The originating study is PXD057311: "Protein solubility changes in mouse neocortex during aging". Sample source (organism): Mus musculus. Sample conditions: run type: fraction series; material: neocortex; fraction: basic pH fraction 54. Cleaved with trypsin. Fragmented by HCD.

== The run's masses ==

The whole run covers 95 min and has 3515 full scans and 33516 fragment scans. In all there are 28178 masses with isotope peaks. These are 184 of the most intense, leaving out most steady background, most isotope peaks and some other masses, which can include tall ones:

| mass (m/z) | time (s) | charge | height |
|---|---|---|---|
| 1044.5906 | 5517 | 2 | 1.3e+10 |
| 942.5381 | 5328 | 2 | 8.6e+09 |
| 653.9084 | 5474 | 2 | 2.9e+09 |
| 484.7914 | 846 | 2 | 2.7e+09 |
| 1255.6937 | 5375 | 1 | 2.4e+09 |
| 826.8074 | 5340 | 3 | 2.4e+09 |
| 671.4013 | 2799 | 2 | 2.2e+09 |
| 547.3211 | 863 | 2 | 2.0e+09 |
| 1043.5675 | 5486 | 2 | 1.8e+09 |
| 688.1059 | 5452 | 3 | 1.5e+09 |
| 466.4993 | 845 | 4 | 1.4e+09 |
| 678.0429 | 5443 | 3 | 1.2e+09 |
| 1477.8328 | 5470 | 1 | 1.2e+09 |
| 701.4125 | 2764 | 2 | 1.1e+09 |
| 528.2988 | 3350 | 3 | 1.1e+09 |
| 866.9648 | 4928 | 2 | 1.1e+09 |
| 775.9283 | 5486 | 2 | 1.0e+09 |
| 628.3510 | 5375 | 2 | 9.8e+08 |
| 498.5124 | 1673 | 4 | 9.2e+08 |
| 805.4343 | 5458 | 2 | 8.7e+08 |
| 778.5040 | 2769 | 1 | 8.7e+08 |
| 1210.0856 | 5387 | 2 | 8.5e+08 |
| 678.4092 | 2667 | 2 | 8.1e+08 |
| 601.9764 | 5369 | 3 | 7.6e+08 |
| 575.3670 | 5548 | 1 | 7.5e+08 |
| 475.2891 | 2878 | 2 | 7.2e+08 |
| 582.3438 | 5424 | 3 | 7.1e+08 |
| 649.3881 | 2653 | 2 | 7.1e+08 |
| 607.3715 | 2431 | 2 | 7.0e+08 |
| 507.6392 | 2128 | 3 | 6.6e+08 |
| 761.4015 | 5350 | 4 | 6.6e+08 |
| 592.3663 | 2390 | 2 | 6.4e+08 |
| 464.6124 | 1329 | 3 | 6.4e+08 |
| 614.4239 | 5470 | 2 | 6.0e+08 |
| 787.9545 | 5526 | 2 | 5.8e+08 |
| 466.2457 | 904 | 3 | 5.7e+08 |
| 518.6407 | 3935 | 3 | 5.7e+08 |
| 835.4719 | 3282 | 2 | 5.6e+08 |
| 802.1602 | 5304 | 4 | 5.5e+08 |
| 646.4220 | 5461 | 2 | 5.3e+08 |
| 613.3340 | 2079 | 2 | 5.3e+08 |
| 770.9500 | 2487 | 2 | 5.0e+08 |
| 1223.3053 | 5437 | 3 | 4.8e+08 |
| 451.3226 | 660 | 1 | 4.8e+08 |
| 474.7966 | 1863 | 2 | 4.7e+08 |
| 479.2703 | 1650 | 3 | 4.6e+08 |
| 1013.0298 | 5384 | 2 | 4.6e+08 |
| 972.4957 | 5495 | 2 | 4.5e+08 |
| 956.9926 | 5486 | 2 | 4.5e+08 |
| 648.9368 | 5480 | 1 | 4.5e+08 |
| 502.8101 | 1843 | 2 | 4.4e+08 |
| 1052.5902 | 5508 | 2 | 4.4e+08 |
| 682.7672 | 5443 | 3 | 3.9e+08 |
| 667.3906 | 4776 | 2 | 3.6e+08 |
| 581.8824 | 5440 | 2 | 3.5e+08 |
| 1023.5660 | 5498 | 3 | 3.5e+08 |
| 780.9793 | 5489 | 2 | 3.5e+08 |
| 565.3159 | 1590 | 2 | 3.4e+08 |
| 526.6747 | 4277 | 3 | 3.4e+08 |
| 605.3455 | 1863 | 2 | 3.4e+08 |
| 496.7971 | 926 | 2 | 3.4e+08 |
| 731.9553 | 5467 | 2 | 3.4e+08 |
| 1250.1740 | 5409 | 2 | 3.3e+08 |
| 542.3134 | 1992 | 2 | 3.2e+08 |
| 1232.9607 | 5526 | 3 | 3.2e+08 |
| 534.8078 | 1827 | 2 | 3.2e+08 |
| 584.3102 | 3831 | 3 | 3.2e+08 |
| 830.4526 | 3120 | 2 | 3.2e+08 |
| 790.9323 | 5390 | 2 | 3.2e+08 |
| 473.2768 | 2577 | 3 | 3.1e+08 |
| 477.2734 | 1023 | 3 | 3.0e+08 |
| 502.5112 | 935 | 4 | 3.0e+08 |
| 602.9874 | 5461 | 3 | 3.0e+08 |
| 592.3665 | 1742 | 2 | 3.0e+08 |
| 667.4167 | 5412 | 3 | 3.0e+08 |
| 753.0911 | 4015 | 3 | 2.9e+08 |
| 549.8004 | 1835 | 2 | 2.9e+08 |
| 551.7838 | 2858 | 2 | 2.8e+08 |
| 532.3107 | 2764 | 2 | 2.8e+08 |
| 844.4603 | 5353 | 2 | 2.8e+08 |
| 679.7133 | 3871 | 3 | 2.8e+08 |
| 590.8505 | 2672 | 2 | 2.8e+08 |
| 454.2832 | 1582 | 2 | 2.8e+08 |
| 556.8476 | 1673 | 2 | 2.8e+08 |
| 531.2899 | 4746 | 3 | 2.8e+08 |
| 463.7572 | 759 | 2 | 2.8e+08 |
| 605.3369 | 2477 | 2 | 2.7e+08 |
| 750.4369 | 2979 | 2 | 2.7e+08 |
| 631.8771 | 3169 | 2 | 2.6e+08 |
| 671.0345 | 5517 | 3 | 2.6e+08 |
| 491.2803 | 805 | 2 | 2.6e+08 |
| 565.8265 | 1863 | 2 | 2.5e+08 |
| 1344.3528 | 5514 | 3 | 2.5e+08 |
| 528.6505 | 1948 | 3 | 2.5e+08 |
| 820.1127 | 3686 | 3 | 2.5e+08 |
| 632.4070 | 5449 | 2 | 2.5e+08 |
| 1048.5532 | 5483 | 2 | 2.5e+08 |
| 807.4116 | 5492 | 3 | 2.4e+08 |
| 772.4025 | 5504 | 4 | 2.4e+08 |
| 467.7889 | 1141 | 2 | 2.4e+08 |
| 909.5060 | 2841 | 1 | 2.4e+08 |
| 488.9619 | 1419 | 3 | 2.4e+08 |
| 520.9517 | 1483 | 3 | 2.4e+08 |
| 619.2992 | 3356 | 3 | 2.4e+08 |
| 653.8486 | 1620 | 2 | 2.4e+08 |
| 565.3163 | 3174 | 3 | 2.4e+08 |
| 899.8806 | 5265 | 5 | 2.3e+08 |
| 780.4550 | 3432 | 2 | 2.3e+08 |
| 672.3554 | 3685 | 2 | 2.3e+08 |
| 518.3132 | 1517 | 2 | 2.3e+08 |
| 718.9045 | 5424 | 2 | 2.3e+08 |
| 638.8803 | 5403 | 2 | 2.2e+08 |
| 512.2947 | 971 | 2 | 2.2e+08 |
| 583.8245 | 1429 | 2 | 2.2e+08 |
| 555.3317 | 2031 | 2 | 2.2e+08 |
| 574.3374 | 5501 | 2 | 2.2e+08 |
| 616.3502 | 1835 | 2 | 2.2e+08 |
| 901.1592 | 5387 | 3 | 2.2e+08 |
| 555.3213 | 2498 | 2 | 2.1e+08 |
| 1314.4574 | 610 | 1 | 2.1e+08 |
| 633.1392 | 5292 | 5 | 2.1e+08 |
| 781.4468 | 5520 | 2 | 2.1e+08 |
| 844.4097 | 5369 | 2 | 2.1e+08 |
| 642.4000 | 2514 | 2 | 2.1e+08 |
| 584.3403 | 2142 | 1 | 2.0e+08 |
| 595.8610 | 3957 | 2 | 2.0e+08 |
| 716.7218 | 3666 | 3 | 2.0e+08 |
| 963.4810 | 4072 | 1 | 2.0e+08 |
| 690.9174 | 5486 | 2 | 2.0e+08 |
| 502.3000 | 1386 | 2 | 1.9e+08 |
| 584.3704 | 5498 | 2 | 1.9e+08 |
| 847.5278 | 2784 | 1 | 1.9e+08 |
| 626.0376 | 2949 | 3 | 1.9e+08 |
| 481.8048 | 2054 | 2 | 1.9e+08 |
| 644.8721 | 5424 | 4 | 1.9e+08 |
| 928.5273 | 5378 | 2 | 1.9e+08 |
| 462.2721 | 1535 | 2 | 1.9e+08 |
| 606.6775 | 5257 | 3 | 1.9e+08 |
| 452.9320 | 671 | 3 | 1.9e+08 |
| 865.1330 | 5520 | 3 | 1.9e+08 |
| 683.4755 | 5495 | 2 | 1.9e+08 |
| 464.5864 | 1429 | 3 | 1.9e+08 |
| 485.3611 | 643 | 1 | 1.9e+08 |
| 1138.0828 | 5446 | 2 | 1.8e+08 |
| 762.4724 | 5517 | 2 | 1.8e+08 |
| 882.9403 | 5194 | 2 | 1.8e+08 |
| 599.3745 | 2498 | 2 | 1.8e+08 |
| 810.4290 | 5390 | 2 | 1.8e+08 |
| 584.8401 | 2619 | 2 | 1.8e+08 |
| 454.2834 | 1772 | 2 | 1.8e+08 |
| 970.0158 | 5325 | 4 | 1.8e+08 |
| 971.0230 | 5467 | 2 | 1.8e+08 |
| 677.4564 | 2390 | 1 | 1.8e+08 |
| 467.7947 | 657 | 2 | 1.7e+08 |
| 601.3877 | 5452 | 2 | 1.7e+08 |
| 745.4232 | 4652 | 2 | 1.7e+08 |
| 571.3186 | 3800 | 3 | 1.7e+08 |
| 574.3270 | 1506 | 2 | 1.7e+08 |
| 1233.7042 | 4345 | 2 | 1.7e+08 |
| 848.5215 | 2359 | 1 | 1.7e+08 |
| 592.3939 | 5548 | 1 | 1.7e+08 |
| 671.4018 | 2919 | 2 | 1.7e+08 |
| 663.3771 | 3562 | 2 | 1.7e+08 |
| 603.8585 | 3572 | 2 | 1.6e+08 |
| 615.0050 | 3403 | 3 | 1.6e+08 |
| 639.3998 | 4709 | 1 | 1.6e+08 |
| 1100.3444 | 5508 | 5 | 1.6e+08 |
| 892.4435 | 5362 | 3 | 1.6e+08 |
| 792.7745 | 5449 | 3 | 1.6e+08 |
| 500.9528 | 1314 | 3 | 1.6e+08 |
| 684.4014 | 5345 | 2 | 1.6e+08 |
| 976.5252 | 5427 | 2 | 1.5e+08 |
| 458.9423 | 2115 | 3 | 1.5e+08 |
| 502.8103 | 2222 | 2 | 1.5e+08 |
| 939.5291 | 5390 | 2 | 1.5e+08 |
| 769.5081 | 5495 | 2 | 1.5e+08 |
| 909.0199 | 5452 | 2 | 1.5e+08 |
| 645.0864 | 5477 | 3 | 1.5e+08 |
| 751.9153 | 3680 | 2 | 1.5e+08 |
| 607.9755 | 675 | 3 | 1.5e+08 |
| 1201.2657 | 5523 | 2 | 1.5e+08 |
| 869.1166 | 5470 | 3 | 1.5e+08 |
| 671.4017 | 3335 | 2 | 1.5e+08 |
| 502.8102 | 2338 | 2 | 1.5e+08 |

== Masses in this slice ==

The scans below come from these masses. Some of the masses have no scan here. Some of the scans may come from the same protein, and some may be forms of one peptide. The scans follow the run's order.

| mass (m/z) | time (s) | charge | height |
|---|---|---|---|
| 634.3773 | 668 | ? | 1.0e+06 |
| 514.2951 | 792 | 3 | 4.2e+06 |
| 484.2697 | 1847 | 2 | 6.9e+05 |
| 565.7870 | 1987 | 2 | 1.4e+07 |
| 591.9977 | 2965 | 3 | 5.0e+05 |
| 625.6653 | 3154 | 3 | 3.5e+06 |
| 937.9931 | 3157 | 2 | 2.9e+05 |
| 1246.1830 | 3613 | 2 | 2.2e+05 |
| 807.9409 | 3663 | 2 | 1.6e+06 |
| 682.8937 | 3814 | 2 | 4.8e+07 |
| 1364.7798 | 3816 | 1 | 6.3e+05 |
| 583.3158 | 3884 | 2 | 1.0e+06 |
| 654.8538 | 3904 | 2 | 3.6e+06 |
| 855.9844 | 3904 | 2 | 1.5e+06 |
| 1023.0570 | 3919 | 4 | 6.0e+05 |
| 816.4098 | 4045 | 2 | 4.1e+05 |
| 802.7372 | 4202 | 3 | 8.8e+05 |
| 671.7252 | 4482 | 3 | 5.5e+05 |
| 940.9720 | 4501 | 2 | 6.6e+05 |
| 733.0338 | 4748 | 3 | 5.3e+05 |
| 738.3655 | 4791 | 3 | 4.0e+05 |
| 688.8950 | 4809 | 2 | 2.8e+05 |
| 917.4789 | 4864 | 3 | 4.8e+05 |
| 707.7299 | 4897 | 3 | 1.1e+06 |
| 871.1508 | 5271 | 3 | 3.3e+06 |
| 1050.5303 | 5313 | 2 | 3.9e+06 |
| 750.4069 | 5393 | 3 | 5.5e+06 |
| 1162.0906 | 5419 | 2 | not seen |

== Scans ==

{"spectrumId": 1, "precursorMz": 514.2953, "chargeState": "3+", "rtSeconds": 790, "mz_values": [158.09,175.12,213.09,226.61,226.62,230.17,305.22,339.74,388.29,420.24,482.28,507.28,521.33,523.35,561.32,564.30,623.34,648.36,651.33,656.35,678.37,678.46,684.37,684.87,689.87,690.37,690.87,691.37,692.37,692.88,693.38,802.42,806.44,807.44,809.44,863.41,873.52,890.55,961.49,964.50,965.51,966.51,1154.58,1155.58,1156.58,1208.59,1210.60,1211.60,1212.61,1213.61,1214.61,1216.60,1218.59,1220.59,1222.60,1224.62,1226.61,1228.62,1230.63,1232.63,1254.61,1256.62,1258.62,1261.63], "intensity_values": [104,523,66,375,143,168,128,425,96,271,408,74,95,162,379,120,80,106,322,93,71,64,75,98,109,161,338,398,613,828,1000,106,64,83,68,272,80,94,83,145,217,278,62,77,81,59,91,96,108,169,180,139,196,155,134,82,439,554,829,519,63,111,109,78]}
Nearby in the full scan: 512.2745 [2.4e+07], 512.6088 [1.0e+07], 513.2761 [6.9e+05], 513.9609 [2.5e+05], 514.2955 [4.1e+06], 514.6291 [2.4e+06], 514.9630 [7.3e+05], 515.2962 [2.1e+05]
Peak annotations:
175.12,y1
678.46,y3
339.74,y3^2
890.55,y5
561.32,y8^2
420.24,b1
507.28,b2
564.30,b3
651.33,b4
863.41,b6
648.36,b7^2
158.09,y1-NH3
873.52,y5-NH3
623.34,a4
305.22,cleaved tag
Possible sequences:
1. [TMTpro]-DSGSPDK[TMTpro]AR, probability 99%

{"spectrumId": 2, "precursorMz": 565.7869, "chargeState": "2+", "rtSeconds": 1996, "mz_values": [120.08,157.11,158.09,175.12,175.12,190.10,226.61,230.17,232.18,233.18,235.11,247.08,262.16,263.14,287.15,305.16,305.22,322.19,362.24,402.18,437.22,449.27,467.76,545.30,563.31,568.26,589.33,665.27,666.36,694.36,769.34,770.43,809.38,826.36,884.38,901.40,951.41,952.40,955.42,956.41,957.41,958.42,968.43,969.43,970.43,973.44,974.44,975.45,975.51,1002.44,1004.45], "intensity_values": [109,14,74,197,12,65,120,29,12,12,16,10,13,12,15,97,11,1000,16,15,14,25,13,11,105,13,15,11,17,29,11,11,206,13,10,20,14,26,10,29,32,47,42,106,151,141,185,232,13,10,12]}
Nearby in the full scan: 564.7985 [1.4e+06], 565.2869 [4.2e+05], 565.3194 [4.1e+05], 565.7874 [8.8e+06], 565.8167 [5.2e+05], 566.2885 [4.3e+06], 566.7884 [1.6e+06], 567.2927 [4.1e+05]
Peak annotations:
175.12,y1
322.19,y2
437.22,y3
568.26,y4
769.34,y6
362.24,b1
449.27,b2
563.31,b3
694.36,b4
809.38,b5
157.11,y1-H2O
158.09,y1-NH3
305.16,y2-NH3
665.27,y5-NH3
545.30,b3-H2O
666.36,a4
247.08,internal MD
120.08,immonium F
305.22,cleaved tag
Possible sequences:
1. [TMTpro]-GSNMDFR, probability 99%

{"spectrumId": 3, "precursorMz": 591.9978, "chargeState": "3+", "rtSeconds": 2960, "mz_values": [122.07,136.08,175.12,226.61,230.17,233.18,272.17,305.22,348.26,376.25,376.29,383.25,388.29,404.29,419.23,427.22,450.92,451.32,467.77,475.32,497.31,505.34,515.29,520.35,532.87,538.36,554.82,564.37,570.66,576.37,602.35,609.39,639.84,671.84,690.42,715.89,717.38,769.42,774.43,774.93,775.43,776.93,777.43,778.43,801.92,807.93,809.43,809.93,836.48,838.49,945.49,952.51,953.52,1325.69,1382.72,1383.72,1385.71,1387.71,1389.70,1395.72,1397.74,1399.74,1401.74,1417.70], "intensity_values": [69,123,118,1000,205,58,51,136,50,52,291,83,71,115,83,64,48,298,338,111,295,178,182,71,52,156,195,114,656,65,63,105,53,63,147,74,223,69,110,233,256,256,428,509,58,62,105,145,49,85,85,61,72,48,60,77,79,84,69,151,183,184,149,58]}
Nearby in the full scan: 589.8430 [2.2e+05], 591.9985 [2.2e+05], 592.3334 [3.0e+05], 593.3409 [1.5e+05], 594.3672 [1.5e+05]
Peak annotations:
451.32,y1
538.36,y2
609.39,y3
383.25,y4^2
497.31,y6^2
554.82,y7^2
404.29,b1
520.35,y2-H2O
602.35,b3-CH4SO
717.38,b4-CH4SO
945.49,b6-CH4SO
376.29,a1
570.66,precursor-CH4SO^3
305.22,cleaved tag
Possible sequences:
1. [TMTpro]-VM[Oxidation]DDLDRASK[TMTpro], probability 99%

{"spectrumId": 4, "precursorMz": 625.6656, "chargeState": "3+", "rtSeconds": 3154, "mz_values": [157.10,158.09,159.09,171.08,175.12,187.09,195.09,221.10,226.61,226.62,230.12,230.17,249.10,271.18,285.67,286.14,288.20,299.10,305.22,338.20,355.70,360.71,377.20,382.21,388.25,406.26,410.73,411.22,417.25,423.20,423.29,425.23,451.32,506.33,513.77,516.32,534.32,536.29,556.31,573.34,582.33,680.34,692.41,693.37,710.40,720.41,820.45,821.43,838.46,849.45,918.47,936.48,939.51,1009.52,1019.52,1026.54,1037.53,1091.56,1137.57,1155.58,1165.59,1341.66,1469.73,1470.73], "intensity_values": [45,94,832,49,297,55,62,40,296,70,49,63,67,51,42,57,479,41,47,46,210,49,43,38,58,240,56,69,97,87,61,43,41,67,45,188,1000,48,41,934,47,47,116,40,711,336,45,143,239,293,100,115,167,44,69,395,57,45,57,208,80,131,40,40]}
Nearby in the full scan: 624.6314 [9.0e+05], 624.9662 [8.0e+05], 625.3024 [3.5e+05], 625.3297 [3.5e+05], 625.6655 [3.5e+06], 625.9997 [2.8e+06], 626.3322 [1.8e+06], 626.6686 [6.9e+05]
Peak annotations:
175.12,y1
288.20,y2
417.25,y3
516.32,y4
573.34,y5
710.40,y6
355.70,y6^2
838.46,y7
939.51,y8
1026.54,y9
513.77,y9^2
1155.58,y10
1341.66,y11
1469.73,y12
406.26,b1
534.32,b2
720.41,b3
849.45,b4
936.48,b5
1037.53,b6
1165.59,b7
680.34,b9^2
158.09,y1-NH3
271.18,y2-NH3
556.31,y5-NH3
693.37,y6-NH3
820.45,y7-H2O
821.43,y7-NH3
410.73,y7-H2O^2
411.22,y7-NH3^2
1137.57,y10-H2O
918.47,b5-H2O
1019.52,b6-H2O
506.33,a2
692.41,a3
157.10,internal GV
195.09,internal HG
230.12,internal TQ
286.14,internal GVE
423.20,internal HGVE
159.09,immonium W
305.22,cleaved tag
1470.73,y12+i
Possible sequences:
1. [TMTpro]-TQWESTQHGVELR, probability 99%

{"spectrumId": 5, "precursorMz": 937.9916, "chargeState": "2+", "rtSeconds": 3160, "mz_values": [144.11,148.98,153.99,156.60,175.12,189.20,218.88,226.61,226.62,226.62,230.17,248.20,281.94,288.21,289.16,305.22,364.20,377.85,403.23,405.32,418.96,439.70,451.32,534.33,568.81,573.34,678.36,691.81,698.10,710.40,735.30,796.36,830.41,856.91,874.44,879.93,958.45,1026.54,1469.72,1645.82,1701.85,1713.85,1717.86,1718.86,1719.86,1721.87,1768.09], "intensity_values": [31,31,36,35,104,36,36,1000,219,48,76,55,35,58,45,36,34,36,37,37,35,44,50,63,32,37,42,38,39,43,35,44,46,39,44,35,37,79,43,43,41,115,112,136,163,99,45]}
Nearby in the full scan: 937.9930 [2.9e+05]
The same neutral mass as scan 4, in a different charge state and at about the same time. Recurring here: scan 4's b2, y1, y2, y5, y6, y9 and y12.
Peak annotations:
175.12,y1
288.21,y2
573.34,y5
710.40,y6
1026.54,y9
1469.72,y12
534.33,b2
305.22,cleaved tag
Possible sequences:
1. [TMTpro]-TQWESTQHGVELR, probability 90%

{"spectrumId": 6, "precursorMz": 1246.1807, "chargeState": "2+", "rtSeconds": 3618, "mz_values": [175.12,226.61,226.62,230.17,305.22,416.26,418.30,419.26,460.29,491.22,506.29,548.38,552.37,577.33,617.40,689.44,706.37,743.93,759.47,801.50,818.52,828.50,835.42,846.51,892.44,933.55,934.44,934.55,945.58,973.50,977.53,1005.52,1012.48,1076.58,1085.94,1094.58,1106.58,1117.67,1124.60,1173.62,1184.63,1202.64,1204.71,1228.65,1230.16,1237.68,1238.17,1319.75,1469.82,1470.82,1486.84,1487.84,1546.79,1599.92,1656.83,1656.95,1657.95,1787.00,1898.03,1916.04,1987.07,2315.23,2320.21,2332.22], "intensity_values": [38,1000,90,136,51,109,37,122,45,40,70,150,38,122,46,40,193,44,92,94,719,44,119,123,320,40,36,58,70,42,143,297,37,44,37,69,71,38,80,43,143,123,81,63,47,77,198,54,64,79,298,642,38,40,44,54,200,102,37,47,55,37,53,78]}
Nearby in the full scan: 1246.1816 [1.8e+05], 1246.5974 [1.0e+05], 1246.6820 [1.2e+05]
Peak annotations:
548.38,y2
818.52,y4
933.55,y5
1117.67,y7
1204.71,y8
1486.84,y11
743.93,y11^2
1599.92,y12
1656.95,y13
419.26,b1
506.29,b2
577.33,b3
706.37,b4
835.42,b5
892.44,b6
1005.52,b7
1173.62,b9
801.50,y4-NH3
1469.82,y11-NH3
1656.83,b14-NH3
977.53,a7
1237.68,precursor-NH3^2
305.22,cleaved tag
1238.17,precursor-NH3^2+i
1470.82,y11-NH3+i
Possible sequences:
1. [TMTpro]-NSAEEGLPANSALDNRPK[TMTpro], probability 99%

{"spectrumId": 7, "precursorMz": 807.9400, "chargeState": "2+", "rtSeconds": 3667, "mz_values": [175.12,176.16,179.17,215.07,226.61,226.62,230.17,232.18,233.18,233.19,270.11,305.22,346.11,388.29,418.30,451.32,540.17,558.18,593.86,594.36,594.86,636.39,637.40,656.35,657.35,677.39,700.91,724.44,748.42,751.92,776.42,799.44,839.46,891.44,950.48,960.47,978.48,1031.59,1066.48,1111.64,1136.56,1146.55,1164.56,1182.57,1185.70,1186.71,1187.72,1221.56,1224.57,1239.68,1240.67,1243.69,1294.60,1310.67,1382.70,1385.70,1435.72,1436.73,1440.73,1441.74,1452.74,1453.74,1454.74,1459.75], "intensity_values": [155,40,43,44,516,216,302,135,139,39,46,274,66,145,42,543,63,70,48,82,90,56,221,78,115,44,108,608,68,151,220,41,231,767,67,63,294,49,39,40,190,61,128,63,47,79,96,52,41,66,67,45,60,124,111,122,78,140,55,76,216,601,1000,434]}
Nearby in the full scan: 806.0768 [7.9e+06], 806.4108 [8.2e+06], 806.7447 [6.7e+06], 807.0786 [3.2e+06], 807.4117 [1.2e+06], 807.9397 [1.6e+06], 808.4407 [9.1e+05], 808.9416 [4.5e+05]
Peak annotations:
451.32,y1
637.40,y2
724.44,y3
839.46,y4
636.39,y5^2
700.91,y6^2
215.07,b2
776.42,b4
891.44,b5
978.48,b6
1164.56,b7
960.47,b6-H2O
1146.55,b7-H2O
748.42,a4
950.48,a6
1136.56,a7
677.39,internal DEK[TMTpro]
305.22,cleaved tag
Possible sequences:
1. [Acetyl]-GDEK[TMTpro]DSWK[TMTpro], probability 99%

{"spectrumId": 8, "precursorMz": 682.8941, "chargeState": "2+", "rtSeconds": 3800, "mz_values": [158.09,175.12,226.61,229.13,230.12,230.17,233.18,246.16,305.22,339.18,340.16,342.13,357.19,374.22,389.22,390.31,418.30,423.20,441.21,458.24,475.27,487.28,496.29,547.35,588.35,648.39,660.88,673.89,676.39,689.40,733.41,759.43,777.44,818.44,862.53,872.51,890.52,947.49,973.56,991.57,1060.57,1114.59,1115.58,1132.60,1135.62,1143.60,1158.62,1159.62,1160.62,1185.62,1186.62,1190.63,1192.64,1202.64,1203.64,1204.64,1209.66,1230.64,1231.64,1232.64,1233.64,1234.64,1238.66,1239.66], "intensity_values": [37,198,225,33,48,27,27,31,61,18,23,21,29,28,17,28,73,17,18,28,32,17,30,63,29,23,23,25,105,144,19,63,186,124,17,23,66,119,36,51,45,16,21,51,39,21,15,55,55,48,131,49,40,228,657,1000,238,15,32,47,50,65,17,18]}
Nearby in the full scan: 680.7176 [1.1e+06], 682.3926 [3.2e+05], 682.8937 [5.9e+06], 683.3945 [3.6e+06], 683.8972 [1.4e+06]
Peak annotations:
175.12,y1
246.16,y2
374.22,y3
475.27,y4
588.35,y5
689.40,y6
818.44,y7
947.49,y8
418.30,b1
547.35,b2
676.39,b3
777.44,b4
890.52,b5
991.57,b6
158.09,y1-NH3
229.13,y2-NH3
357.19,y3-NH3
458.24,y4-NH3
759.43,b4-H2O
872.51,b5-H2O
973.56,b6-H2O
390.31,a1
648.39,a3
862.53,a5
673.89,precursor-H2O^2
305.22,cleaved tag
Possible sequences:
1. [TMTpro]-LEETITQAR, probability 99%

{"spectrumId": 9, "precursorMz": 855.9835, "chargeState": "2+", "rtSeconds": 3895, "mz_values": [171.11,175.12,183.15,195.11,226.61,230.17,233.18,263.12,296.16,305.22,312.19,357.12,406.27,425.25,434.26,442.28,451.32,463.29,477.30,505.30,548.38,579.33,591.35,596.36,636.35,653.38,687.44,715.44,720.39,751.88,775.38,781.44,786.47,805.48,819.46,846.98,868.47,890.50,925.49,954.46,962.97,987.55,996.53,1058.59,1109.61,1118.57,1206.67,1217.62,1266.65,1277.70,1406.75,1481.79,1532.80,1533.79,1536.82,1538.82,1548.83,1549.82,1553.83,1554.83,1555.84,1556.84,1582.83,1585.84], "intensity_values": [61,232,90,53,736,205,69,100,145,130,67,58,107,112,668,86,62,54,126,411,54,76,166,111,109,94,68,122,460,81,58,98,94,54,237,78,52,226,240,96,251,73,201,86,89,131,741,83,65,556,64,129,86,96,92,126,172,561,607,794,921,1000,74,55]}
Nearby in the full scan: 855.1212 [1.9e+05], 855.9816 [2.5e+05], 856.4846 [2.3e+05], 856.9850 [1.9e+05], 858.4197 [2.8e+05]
Peak annotations:
175.12,y1
442.28,y4
596.36,y6
653.38,y7
781.44,y9
868.47,y10
925.49,y11
996.53,y12
1109.61,y13
1206.67,y14
1277.70,y15
434.26,b1
505.30,b2
715.44,b4
786.47,b5
987.55,b8
1058.59,b9
425.25,y4-NH3
579.33,y6-NH3
636.35,y7-NH3
406.27,a1
477.30,a2
687.44,a4
846.98,precursor-H2O^2
305.22,cleaved tag
Possible sequences:
1. [TMTpro]-EAPLAGSGAGPGPGLR, probability 99%

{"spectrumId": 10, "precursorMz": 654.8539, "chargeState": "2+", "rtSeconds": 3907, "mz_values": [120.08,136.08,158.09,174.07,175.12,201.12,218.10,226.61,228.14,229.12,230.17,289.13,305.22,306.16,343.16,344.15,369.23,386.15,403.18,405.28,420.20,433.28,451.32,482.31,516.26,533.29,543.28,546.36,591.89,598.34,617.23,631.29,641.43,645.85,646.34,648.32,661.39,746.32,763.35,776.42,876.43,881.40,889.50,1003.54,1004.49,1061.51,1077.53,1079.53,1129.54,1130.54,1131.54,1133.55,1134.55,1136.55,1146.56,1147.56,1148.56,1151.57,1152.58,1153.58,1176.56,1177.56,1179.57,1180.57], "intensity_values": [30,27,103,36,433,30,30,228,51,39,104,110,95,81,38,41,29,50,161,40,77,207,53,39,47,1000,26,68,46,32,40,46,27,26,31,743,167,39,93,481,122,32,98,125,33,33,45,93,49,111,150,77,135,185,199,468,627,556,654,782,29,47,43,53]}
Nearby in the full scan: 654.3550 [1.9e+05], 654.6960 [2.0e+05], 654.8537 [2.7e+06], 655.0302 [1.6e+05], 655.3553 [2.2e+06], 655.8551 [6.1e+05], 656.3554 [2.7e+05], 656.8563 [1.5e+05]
Peak annotations:
175.12,y1
306.16,y2
420.20,y3
533.29,y4
648.32,y5
763.35,y6
876.43,y7
433.28,b1
546.36,b2
661.39,b3
776.42,b4
889.50,b5
1003.54,b6
158.09,y1-NH3
289.13,y2-NH3
403.18,y3-NH3
516.26,y4-NH3
631.29,y5-NH3
746.32,y6-NH3
405.28,a1
645.85,precursor-H2O^2
646.34,precursor-NH3^2
201.12,internal LD-CO
228.14,internal LN
229.12,internal LD
343.16,internal DLN
344.15,internal LDD
305.22,cleaved tag
Possible sequences:
1. [TMTpro]-QLDDLNMR, probability 99%

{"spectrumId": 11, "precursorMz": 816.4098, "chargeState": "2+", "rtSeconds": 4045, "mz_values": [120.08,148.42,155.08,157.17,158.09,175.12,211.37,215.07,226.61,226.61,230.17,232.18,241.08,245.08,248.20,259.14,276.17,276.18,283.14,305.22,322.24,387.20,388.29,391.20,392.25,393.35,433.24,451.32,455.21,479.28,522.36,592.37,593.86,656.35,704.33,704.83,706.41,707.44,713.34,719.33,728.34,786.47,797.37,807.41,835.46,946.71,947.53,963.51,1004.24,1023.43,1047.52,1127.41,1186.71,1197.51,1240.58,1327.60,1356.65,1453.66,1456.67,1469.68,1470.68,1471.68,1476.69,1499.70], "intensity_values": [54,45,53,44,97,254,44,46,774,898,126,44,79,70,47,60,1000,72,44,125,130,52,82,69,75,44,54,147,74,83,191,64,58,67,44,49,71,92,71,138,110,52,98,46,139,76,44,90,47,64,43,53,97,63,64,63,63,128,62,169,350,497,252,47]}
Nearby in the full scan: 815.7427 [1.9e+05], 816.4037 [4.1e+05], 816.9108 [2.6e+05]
Peak annotations:
175.12,y1
276.17,y2
391.20,y3
797.37,y6
1240.58,y10
392.25,b1
479.28,b2
592.37,b3
706.41,b4
835.46,b5
963.51,b6
1356.65,b9
158.09,y1-NH3
259.14,y2-NH3
1023.43,y8-NH3
807.41,precursor-H2O^2
120.08,immonium F
305.22,cleaved tag
Possible sequences:
1. [TMTpro]-SSINEQFMDTR, probability 99%

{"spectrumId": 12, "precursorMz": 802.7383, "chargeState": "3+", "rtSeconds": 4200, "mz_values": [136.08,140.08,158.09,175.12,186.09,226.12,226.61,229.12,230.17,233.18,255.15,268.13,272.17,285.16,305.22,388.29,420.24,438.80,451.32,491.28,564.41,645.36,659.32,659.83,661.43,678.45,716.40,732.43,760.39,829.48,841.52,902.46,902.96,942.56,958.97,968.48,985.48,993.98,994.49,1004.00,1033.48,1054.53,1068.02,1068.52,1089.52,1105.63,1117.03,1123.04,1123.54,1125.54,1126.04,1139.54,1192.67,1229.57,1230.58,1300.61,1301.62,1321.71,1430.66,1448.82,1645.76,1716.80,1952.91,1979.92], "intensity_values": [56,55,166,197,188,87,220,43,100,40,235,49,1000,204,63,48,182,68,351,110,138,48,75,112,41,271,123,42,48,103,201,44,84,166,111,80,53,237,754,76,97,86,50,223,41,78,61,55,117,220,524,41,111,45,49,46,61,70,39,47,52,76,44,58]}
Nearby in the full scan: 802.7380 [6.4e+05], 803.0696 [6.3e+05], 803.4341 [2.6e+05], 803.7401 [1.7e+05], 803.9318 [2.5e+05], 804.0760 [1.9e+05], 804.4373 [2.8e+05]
Peak annotations:
175.12,y1
272.17,y2
1033.48,y11
659.32,y14^2
993.98,y21^2
420.24,b1
491.28,b2
645.36,b4
716.40,b5
829.48,b6
902.46,b17^2
1068.02,b20^2
158.09,y1-NH3
255.15,y2-NH3
1229.57,y13-NH3
1300.61,y14-NH3
985.48,y21-NH3^2
958.97,b18-H2O^2
994.49,b19-H2O^2
226.12,internal APG
305.22,cleaved tag
659.83,y14^2+i
902.96,b17^2+i
1230.58,y13-NH3+i
1301.62,y14-NH3+i
Possible sequences:
1. [TMTpro]-DAPGALMEAGRGTGSAGMAEPR, probability 90%

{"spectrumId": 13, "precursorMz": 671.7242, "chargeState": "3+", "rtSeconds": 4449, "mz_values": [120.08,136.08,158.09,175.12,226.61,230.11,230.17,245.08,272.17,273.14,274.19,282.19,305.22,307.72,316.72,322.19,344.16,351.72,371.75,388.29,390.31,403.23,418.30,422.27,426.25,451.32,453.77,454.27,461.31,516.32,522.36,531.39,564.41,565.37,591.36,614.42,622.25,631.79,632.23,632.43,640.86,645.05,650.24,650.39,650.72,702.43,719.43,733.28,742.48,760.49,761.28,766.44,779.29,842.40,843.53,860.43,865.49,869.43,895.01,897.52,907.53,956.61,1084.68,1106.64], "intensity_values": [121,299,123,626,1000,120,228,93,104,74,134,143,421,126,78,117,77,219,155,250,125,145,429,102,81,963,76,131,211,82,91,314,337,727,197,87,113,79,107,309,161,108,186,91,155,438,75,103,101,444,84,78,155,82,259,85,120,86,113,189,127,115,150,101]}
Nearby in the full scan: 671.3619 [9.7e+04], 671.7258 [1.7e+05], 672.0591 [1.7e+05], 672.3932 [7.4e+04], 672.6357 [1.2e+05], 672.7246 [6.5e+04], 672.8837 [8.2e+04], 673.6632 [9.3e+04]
Peak annotations:
451.32,y1
565.37,y2
702.43,y3
351.72,y3^2
865.49,y4
1106.64,y6
418.30,b1
531.39,b2
632.43,b3
760.49,b4
907.53,b5
614.42,b3-H2O
742.48,b4-H2O
843.53,b5-CH4SO
956.61,b6-CH4SO
1084.68,b7-CH4SO
390.31,a1
650.39,precursor-CH4SO^3
136.08,immonium Y
305.22,cleaved tag
650.72,precursor-CH4SO^3+i
Possible sequences:
1. [TMTpro]-IITQM[Oxidation]LQYHNK[TMTpro], probability 99%

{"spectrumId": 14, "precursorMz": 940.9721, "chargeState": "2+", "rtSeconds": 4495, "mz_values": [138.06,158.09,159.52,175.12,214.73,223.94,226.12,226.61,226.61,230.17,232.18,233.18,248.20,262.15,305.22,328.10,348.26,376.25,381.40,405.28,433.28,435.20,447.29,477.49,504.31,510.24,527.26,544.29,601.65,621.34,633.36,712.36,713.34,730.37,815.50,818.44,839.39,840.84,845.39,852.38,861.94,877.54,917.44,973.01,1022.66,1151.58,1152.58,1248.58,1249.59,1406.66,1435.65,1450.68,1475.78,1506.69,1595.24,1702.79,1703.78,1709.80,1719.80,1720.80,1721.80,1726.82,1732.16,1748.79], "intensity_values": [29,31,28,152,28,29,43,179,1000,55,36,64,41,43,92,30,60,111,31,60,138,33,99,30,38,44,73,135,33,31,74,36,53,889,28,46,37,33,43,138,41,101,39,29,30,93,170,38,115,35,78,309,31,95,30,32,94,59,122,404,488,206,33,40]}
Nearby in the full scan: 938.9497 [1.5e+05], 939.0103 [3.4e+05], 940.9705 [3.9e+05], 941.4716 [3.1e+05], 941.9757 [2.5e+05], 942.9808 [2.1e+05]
Peak annotations:
175.12,y1
262.15,y2
544.29,y5
730.37,y6
845.39,y7
1248.58,y11
376.25,b1
447.29,b2
504.31,b3
633.36,b4
818.44,b6
1151.58,b9
158.09,y1-NH3
527.26,y5-NH3
712.36,y6-H2O
713.34,y6-NH3
348.26,a1
305.22,cleaved tag
Possible sequences:
1. [TMTpro]-AAGEGQFADWPQGSR, probability 99%

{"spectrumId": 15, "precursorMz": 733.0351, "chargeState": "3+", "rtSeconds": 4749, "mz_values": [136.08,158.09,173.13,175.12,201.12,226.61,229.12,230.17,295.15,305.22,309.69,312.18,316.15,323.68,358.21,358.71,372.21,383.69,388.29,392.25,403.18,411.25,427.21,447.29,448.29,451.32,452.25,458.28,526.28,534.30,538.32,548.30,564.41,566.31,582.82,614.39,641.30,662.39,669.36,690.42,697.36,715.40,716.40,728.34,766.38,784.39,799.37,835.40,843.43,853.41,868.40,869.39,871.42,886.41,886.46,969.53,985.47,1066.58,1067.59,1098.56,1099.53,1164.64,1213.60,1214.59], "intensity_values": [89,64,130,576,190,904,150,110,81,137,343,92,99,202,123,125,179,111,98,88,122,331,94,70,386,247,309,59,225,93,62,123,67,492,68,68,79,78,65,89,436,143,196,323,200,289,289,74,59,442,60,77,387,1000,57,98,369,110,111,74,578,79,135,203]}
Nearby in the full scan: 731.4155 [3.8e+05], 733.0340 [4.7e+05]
Peak annotations:
175.12,y1
312.18,y2
411.25,y3
526.28,y4
641.30,y5
728.34,y6
799.37,y7
886.41,y8
985.47,y9
1098.56,y10
1213.60,y11
392.25,b1
566.31,b3
697.36,b4
784.39,b5
871.42,b6
1099.53,b8
158.09,y1-NH3
295.15,y2-NH3
868.40,y8-H2O
869.39,y8-NH3
548.30,b3-H2O
766.38,b5-H2O
853.41,b6-H2O
538.32,a3
669.36,a4
843.43,a6
173.13,internal SI-CO
201.12,internal SI
229.12,internal ID
316.15,internal SID
403.18,internal SSID
305.22,cleaved tag
Possible sequences:
1. [TMTpro]-SSSMSSIDLVSASDDVHR, probability 99%

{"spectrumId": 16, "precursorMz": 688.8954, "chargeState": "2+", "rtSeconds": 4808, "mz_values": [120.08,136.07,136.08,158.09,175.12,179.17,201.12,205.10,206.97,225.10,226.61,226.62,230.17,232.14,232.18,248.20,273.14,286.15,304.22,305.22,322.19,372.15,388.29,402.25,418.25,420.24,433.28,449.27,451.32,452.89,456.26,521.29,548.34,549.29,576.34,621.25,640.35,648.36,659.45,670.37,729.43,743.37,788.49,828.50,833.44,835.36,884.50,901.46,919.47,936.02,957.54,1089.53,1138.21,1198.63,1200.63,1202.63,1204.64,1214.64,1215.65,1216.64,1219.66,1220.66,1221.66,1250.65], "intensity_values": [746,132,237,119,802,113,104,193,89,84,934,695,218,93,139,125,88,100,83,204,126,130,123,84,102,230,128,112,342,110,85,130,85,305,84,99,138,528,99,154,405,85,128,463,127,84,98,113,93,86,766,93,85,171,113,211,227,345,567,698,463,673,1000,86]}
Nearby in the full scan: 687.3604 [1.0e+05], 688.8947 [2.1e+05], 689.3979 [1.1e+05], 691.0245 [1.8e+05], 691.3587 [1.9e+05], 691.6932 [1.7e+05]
Peak annotations:
175.12,y1
232.14,y2
729.43,y7
828.50,y8
957.54,y9
420.24,b1
549.29,b2
648.36,b3
919.47,b6
158.09,y1-NH3
901.46,b6-H2O
521.29,a2
305.22,cleaved tag
Possible sequences:
1. [TMTpro]-DEVPSSLLGR, probability 85%

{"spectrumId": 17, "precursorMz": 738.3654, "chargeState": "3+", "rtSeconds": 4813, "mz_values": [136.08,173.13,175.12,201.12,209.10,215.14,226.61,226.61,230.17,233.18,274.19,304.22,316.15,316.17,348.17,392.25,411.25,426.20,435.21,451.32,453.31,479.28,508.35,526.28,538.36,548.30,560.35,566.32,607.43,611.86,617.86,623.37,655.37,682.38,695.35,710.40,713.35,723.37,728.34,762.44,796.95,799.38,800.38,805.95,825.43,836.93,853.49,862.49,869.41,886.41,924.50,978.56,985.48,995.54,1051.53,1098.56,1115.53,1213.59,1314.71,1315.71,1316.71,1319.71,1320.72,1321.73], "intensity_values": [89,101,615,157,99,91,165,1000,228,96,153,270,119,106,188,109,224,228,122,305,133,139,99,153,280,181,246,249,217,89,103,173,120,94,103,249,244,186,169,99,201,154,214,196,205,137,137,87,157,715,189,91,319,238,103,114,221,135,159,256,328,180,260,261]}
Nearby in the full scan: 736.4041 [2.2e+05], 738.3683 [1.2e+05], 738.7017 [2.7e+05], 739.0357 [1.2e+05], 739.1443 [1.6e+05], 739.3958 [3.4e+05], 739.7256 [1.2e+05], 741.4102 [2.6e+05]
Against scan 15, this peptide measures about 15.99 Da heavier. Shared peaks include that scan's y3, y4, y6, y7, y8, y9, y10 and y11. Shifted by that mass: scan 15's b4 to 713.35, b5 to 800.38, b8 to 1115.53.
Peak annotations:
175.12,y1
411.25,y3
526.28,y4
728.34,y6
799.38,y7
886.41,y8
985.48,y9
1098.56,y10
1213.59,y11
392.25,b1
479.28,b2
566.32,b3
713.35,b4
800.38,b5
1115.53,b8
548.30,b3-H2O
869.41,b6-H2O
1051.53,b8-CH4SO
316.15,internal SID
Possible sequences:
1. [TMTpro]-SSSM[Oxidation]SSIDLVSASDDVHR, probability 99%

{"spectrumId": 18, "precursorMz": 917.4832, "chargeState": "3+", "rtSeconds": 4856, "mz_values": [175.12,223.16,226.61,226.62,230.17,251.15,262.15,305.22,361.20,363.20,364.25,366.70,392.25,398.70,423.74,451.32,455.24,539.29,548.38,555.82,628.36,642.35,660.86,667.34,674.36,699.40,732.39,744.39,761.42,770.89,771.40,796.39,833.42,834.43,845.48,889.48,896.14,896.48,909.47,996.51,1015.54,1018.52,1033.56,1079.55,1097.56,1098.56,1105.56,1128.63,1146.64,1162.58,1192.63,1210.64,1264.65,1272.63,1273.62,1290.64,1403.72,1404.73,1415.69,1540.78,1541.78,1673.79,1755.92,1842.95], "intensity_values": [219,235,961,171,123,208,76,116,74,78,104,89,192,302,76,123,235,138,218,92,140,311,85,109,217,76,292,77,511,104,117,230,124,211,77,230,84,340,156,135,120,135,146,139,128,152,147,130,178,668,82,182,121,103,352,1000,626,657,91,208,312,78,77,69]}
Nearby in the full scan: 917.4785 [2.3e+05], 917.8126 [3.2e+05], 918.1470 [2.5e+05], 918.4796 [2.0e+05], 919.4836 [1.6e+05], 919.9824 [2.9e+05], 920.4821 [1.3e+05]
Peak annotations:
175.12,y1
262.15,y2
363.20,y3
761.42,y7
889.48,y8
1018.52,y9
1105.56,y10
1162.58,y11
1290.64,y12
1403.72,y13
1540.78,y14
770.89,y14^2
392.25,b1
539.29,b2
667.34,b3
796.39,b4
909.47,b5
996.51,b6
1097.56,b7
1210.64,b8
674.36,b9^2
744.39,y7-NH3
1272.63,y12-H2O
1273.62,y12-NH3
732.39,b4-CH4SO
845.48,b5-CH4SO
1033.56,b7-CH4SO
1079.55,b7-H2O
1146.64,b8-CH4SO
1192.63,b8-H2O
364.25,a1
896.14,precursor-CH4SO^3
223.16,internal LH-CO
251.15,internal LH
305.22,cleaved tag
771.40,y14^2+i
1098.56,b7+i
1404.73,y13+i
1541.78,y14+i
Possible sequences:
1. [TMTpro]-SM[Oxidation]QELSTLHIQGSEQPSLTTSR, probability 90%

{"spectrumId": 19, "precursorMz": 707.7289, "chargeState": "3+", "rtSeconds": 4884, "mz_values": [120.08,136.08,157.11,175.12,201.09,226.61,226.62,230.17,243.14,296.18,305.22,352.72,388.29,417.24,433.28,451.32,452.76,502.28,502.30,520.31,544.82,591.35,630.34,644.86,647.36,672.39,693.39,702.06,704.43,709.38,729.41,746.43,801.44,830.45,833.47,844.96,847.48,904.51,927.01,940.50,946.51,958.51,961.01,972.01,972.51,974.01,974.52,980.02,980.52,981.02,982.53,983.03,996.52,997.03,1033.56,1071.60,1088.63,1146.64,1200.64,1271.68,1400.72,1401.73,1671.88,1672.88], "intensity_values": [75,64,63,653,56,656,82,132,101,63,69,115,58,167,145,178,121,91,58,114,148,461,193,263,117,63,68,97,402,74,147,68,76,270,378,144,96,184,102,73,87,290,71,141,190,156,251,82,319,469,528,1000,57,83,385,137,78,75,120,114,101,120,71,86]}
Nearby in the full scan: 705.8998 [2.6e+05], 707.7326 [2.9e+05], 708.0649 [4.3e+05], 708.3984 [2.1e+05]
Peak annotations:
175.12,y1
647.36,y5
746.43,y6
847.48,y7
1088.63,y9
544.82,y9^2
644.86,y11^2
709.38,y12^2
801.44,y14^2
844.96,y15^2
433.28,b1
520.31,b2
591.35,b3
704.43,b4
833.47,b5
904.51,b6
1033.56,b7
1146.64,b8
157.11,y1-H2O
502.28,y4-NH3
630.34,y5-NH3
729.41,y6-NH3
830.45,y7-NH3
958.51,y8-NH3
1071.60,y9-NH3
1200.64,y10-NH3
1271.68,y11-NH3
1400.72,y12-NH3
1671.88,y15-NH3
502.30,b2-H2O
702.06,precursor-NH3^3
201.09,internal EA
243.14,internal LE
305.22,cleaved tag
1401.73,y12-NH3+i
1672.88,y15-NH3+i
Possible sequences:
1. [TMTpro]-QSALEAELQTVQTSRR, probability 99%

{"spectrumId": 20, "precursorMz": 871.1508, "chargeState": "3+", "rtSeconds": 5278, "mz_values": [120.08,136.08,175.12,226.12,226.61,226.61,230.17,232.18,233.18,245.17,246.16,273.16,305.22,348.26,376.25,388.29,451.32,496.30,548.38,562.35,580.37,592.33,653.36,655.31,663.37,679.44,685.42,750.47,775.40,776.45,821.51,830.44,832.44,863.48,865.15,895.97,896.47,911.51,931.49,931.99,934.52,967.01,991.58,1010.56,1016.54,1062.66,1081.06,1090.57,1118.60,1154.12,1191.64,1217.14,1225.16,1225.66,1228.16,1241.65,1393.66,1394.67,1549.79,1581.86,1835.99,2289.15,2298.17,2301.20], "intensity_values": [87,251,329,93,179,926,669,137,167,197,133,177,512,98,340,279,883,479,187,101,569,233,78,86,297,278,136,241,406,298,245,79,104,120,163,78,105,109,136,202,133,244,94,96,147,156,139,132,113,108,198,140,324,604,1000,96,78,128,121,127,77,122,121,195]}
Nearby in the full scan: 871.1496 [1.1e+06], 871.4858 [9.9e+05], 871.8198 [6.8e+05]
Peak annotations:
451.32,y1
580.37,y2
679.44,y3
750.47,y4
821.51,y5
1062.66,y7
1835.99,y14
1010.56,y16^2
1118.60,y18^2
376.25,b1
592.33,b3
663.37,b4
776.45,b5
863.48,b6
934.52,b7
653.36,b10^2
1549.79,b12
775.40,b12^2
895.97,b14^2
931.49,b15^2
967.01,b16^2
1016.54,b17^2
1081.06,b18^2
562.35,y2-H2O
348.26,a1
865.15,precursor-H2O^3
305.22,cleaved tag
896.47,b14^2+i
931.99,b15^2+i
Possible sequences:
1. [TMTpro]-ASEALSASQREDLQAAVEK[TMTpro], probability 99%

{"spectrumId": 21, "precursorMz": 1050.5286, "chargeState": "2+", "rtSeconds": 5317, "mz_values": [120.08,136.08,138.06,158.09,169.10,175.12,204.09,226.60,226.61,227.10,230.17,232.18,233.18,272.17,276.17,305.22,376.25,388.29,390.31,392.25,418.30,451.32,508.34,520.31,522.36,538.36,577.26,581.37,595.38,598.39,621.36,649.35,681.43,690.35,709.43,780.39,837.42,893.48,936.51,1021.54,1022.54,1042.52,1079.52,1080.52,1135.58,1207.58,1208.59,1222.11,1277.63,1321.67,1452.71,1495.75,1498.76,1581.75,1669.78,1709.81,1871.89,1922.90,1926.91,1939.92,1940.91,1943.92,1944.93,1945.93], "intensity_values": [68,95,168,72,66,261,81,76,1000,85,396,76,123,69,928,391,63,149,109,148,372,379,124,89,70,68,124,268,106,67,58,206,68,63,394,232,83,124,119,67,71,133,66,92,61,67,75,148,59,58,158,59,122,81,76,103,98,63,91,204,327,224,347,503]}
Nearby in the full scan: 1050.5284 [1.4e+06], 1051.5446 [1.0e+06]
Peak annotations:
175.12,y1
276.17,y2
577.26,y5
690.35,y6
837.42,y7
1079.52,y9
1207.58,y10
392.25,b1
520.31,b2
649.35,b3
780.39,b4
893.48,b5
1021.54,b6
1135.58,b7
158.09,y1-NH3
621.36,a3
120.08,immonium F
305.22,cleaved tag
1022.54,b6+i
1208.59,y10+i
Possible sequences:
1. [TMTpro]-SQEMLQNQFIGEDTR, probability 99%

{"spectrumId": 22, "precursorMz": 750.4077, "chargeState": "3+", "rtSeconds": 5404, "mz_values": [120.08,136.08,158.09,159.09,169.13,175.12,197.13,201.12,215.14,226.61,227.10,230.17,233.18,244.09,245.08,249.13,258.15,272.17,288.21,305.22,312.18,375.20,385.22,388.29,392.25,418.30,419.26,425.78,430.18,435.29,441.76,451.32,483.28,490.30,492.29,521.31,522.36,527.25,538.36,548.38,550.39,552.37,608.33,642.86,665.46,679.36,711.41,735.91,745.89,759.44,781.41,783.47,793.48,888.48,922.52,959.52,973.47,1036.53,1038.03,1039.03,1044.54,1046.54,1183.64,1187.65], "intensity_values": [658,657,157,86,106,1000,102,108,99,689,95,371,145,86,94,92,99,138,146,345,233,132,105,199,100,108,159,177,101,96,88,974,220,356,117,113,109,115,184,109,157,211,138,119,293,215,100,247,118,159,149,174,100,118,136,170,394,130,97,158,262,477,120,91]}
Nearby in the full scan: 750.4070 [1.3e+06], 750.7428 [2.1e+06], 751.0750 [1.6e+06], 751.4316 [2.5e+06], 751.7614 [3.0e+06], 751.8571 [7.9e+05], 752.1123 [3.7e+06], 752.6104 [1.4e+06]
Peak annotations:
175.12,y1
375.20,y3
759.44,y7
888.48,y8
959.52,y9
735.91,y13^2
745.89,b10^2
781.41,b11^2
158.09,y1-NH3
1046.54,b6-NH3
305.22,cleaved tag
Possible sequences:
1. [TMTpro]-MEVDRQNLAEAVTLAER, probability 90%

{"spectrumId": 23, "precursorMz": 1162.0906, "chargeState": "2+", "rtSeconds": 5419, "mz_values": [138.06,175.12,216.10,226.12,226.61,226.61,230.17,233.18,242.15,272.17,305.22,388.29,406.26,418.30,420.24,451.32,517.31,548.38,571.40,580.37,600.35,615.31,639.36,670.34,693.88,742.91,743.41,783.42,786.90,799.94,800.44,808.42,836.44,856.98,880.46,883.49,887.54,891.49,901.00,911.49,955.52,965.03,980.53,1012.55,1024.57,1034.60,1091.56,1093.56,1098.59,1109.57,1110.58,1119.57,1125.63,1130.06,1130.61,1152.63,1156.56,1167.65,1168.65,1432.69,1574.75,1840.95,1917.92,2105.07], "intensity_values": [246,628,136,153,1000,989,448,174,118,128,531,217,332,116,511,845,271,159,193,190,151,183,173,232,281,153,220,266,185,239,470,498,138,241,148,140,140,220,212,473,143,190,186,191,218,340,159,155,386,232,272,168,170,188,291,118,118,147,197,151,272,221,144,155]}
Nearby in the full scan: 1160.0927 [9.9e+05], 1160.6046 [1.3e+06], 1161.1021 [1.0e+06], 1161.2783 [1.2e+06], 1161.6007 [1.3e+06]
Peak annotations:
175.12,y1
808.42,y6
1119.57,y9
1432.69,y12
1917.92,y17
406.26,b1
305.22,cleaved tag
Possible sequences:
1. [TMTpro]-TPSAETPSEPVDWTFAQR, probability 90%

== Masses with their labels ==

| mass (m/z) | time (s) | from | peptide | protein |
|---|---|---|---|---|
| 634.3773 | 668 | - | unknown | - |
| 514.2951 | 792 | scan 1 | [TMTpro]-DSGSPDK[TMTpro]AR | Wnk2 |
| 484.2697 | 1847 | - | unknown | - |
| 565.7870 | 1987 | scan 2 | [TMTpro]-GSNMDFR | Eif4h |
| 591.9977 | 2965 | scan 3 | [TMTpro]-VM[Oxidation]DDLDRASK[TMTpro] | Aars1 |
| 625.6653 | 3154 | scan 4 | [TMTpro]-TQWESTQHGVELR | Utrn |
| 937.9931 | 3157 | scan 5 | [TMTpro]-TQWESTQHGVELR | Utrn |
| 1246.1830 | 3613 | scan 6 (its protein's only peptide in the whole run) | [TMTpro]-NSAEEGLPANSALDNRPK[TMTpro] | Pikfyve (rests on one peptide) |
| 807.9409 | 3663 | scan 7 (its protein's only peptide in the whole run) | [Acetyl]-GDEK[TMTpro]DSWK[TMTpro] | Cdk11b (rests on one peptide) |
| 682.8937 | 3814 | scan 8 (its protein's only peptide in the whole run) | [TMTpro]-LEETITQAR | Cacna2d1 (rests on one peptide) |
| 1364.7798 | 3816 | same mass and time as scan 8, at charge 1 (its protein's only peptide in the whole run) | [TMTpro]-LEETITQAR | Cacna2d1 (rests on one peptide) |
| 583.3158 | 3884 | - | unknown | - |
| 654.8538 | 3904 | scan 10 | [TMTpro]-QLDDLNMR | Utrn |
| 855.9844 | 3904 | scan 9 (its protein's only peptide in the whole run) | [TMTpro]-EAPLAGSGAGPGPGLR | Tmem271rt (rests on one peptide) |
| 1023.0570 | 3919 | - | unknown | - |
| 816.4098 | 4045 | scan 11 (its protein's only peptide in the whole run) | [TMTpro]-SSINEQFMDTR | Frmd4b (rests on one peptide) |
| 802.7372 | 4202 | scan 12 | [TMTpro]-DAPGALMEAGRGTGSAGMAEPR | Wnk2 |
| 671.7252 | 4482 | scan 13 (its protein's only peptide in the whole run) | [TMTpro]-IITQM[Oxidation]LQYHNK[TMTpro] | Kcnma1 (rests on one peptide) |
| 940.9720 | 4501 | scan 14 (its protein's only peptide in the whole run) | [TMTpro]-AAGEGQFADWPQGSR | Iap (rests on one peptide) |
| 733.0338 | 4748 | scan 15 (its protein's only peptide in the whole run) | [TMTpro]-SSSMSSIDLVSASDDVHR | Cert1 (rests on one peptide) |
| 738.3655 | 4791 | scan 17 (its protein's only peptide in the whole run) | [TMTpro]-SSSM[Oxidation]SSIDLVSASDDVHR | Cert1 (rests on one peptide) |
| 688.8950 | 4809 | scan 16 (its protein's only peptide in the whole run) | [TMTpro]-DEVPSSLLGR | Nr3c1 (rests on one peptide) |
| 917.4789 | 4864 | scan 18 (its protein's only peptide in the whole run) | [TMTpro]-SM[Oxidation]QELSTLHIQGSEQPSLTTSR | Kcnd3 (rests on one peptide) |
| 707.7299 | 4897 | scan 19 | [TMTpro]-QSALEAELQTVQTSRR | Utrn |
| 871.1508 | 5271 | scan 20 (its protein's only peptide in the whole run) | [TMTpro]-ASEALSASQREDLQAAVEK[TMTpro] | Jakmip1 (rests on one peptide) |
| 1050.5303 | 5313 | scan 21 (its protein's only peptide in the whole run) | [TMTpro]-SQEMLQNQFIGEDTR | Bmpr2 (rests on one peptide) |
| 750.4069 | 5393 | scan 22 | [TMTpro]-MEVDRQNLAEAVTLAER | Golga5 |
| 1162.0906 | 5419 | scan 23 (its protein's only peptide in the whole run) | [TMTpro]-TPSAETPSEPVDWTFAQR | Kif1b (rests on one peptide) |

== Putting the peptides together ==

- Scans 1 and 12: 2 peptides of Serine/threonine-protein kinase WNK2 (Wnk2, Q3UH66). These scans cover residues 9-30 and 557-565 of its 2149 residues.
- Scans 4, 5, 10 and 19: 3 peptides of Utrophin (Utrn, E9Q6R7). These scans cover residues 2313-2325, 2433-2448 and 2771-2778 of its 3430 residues.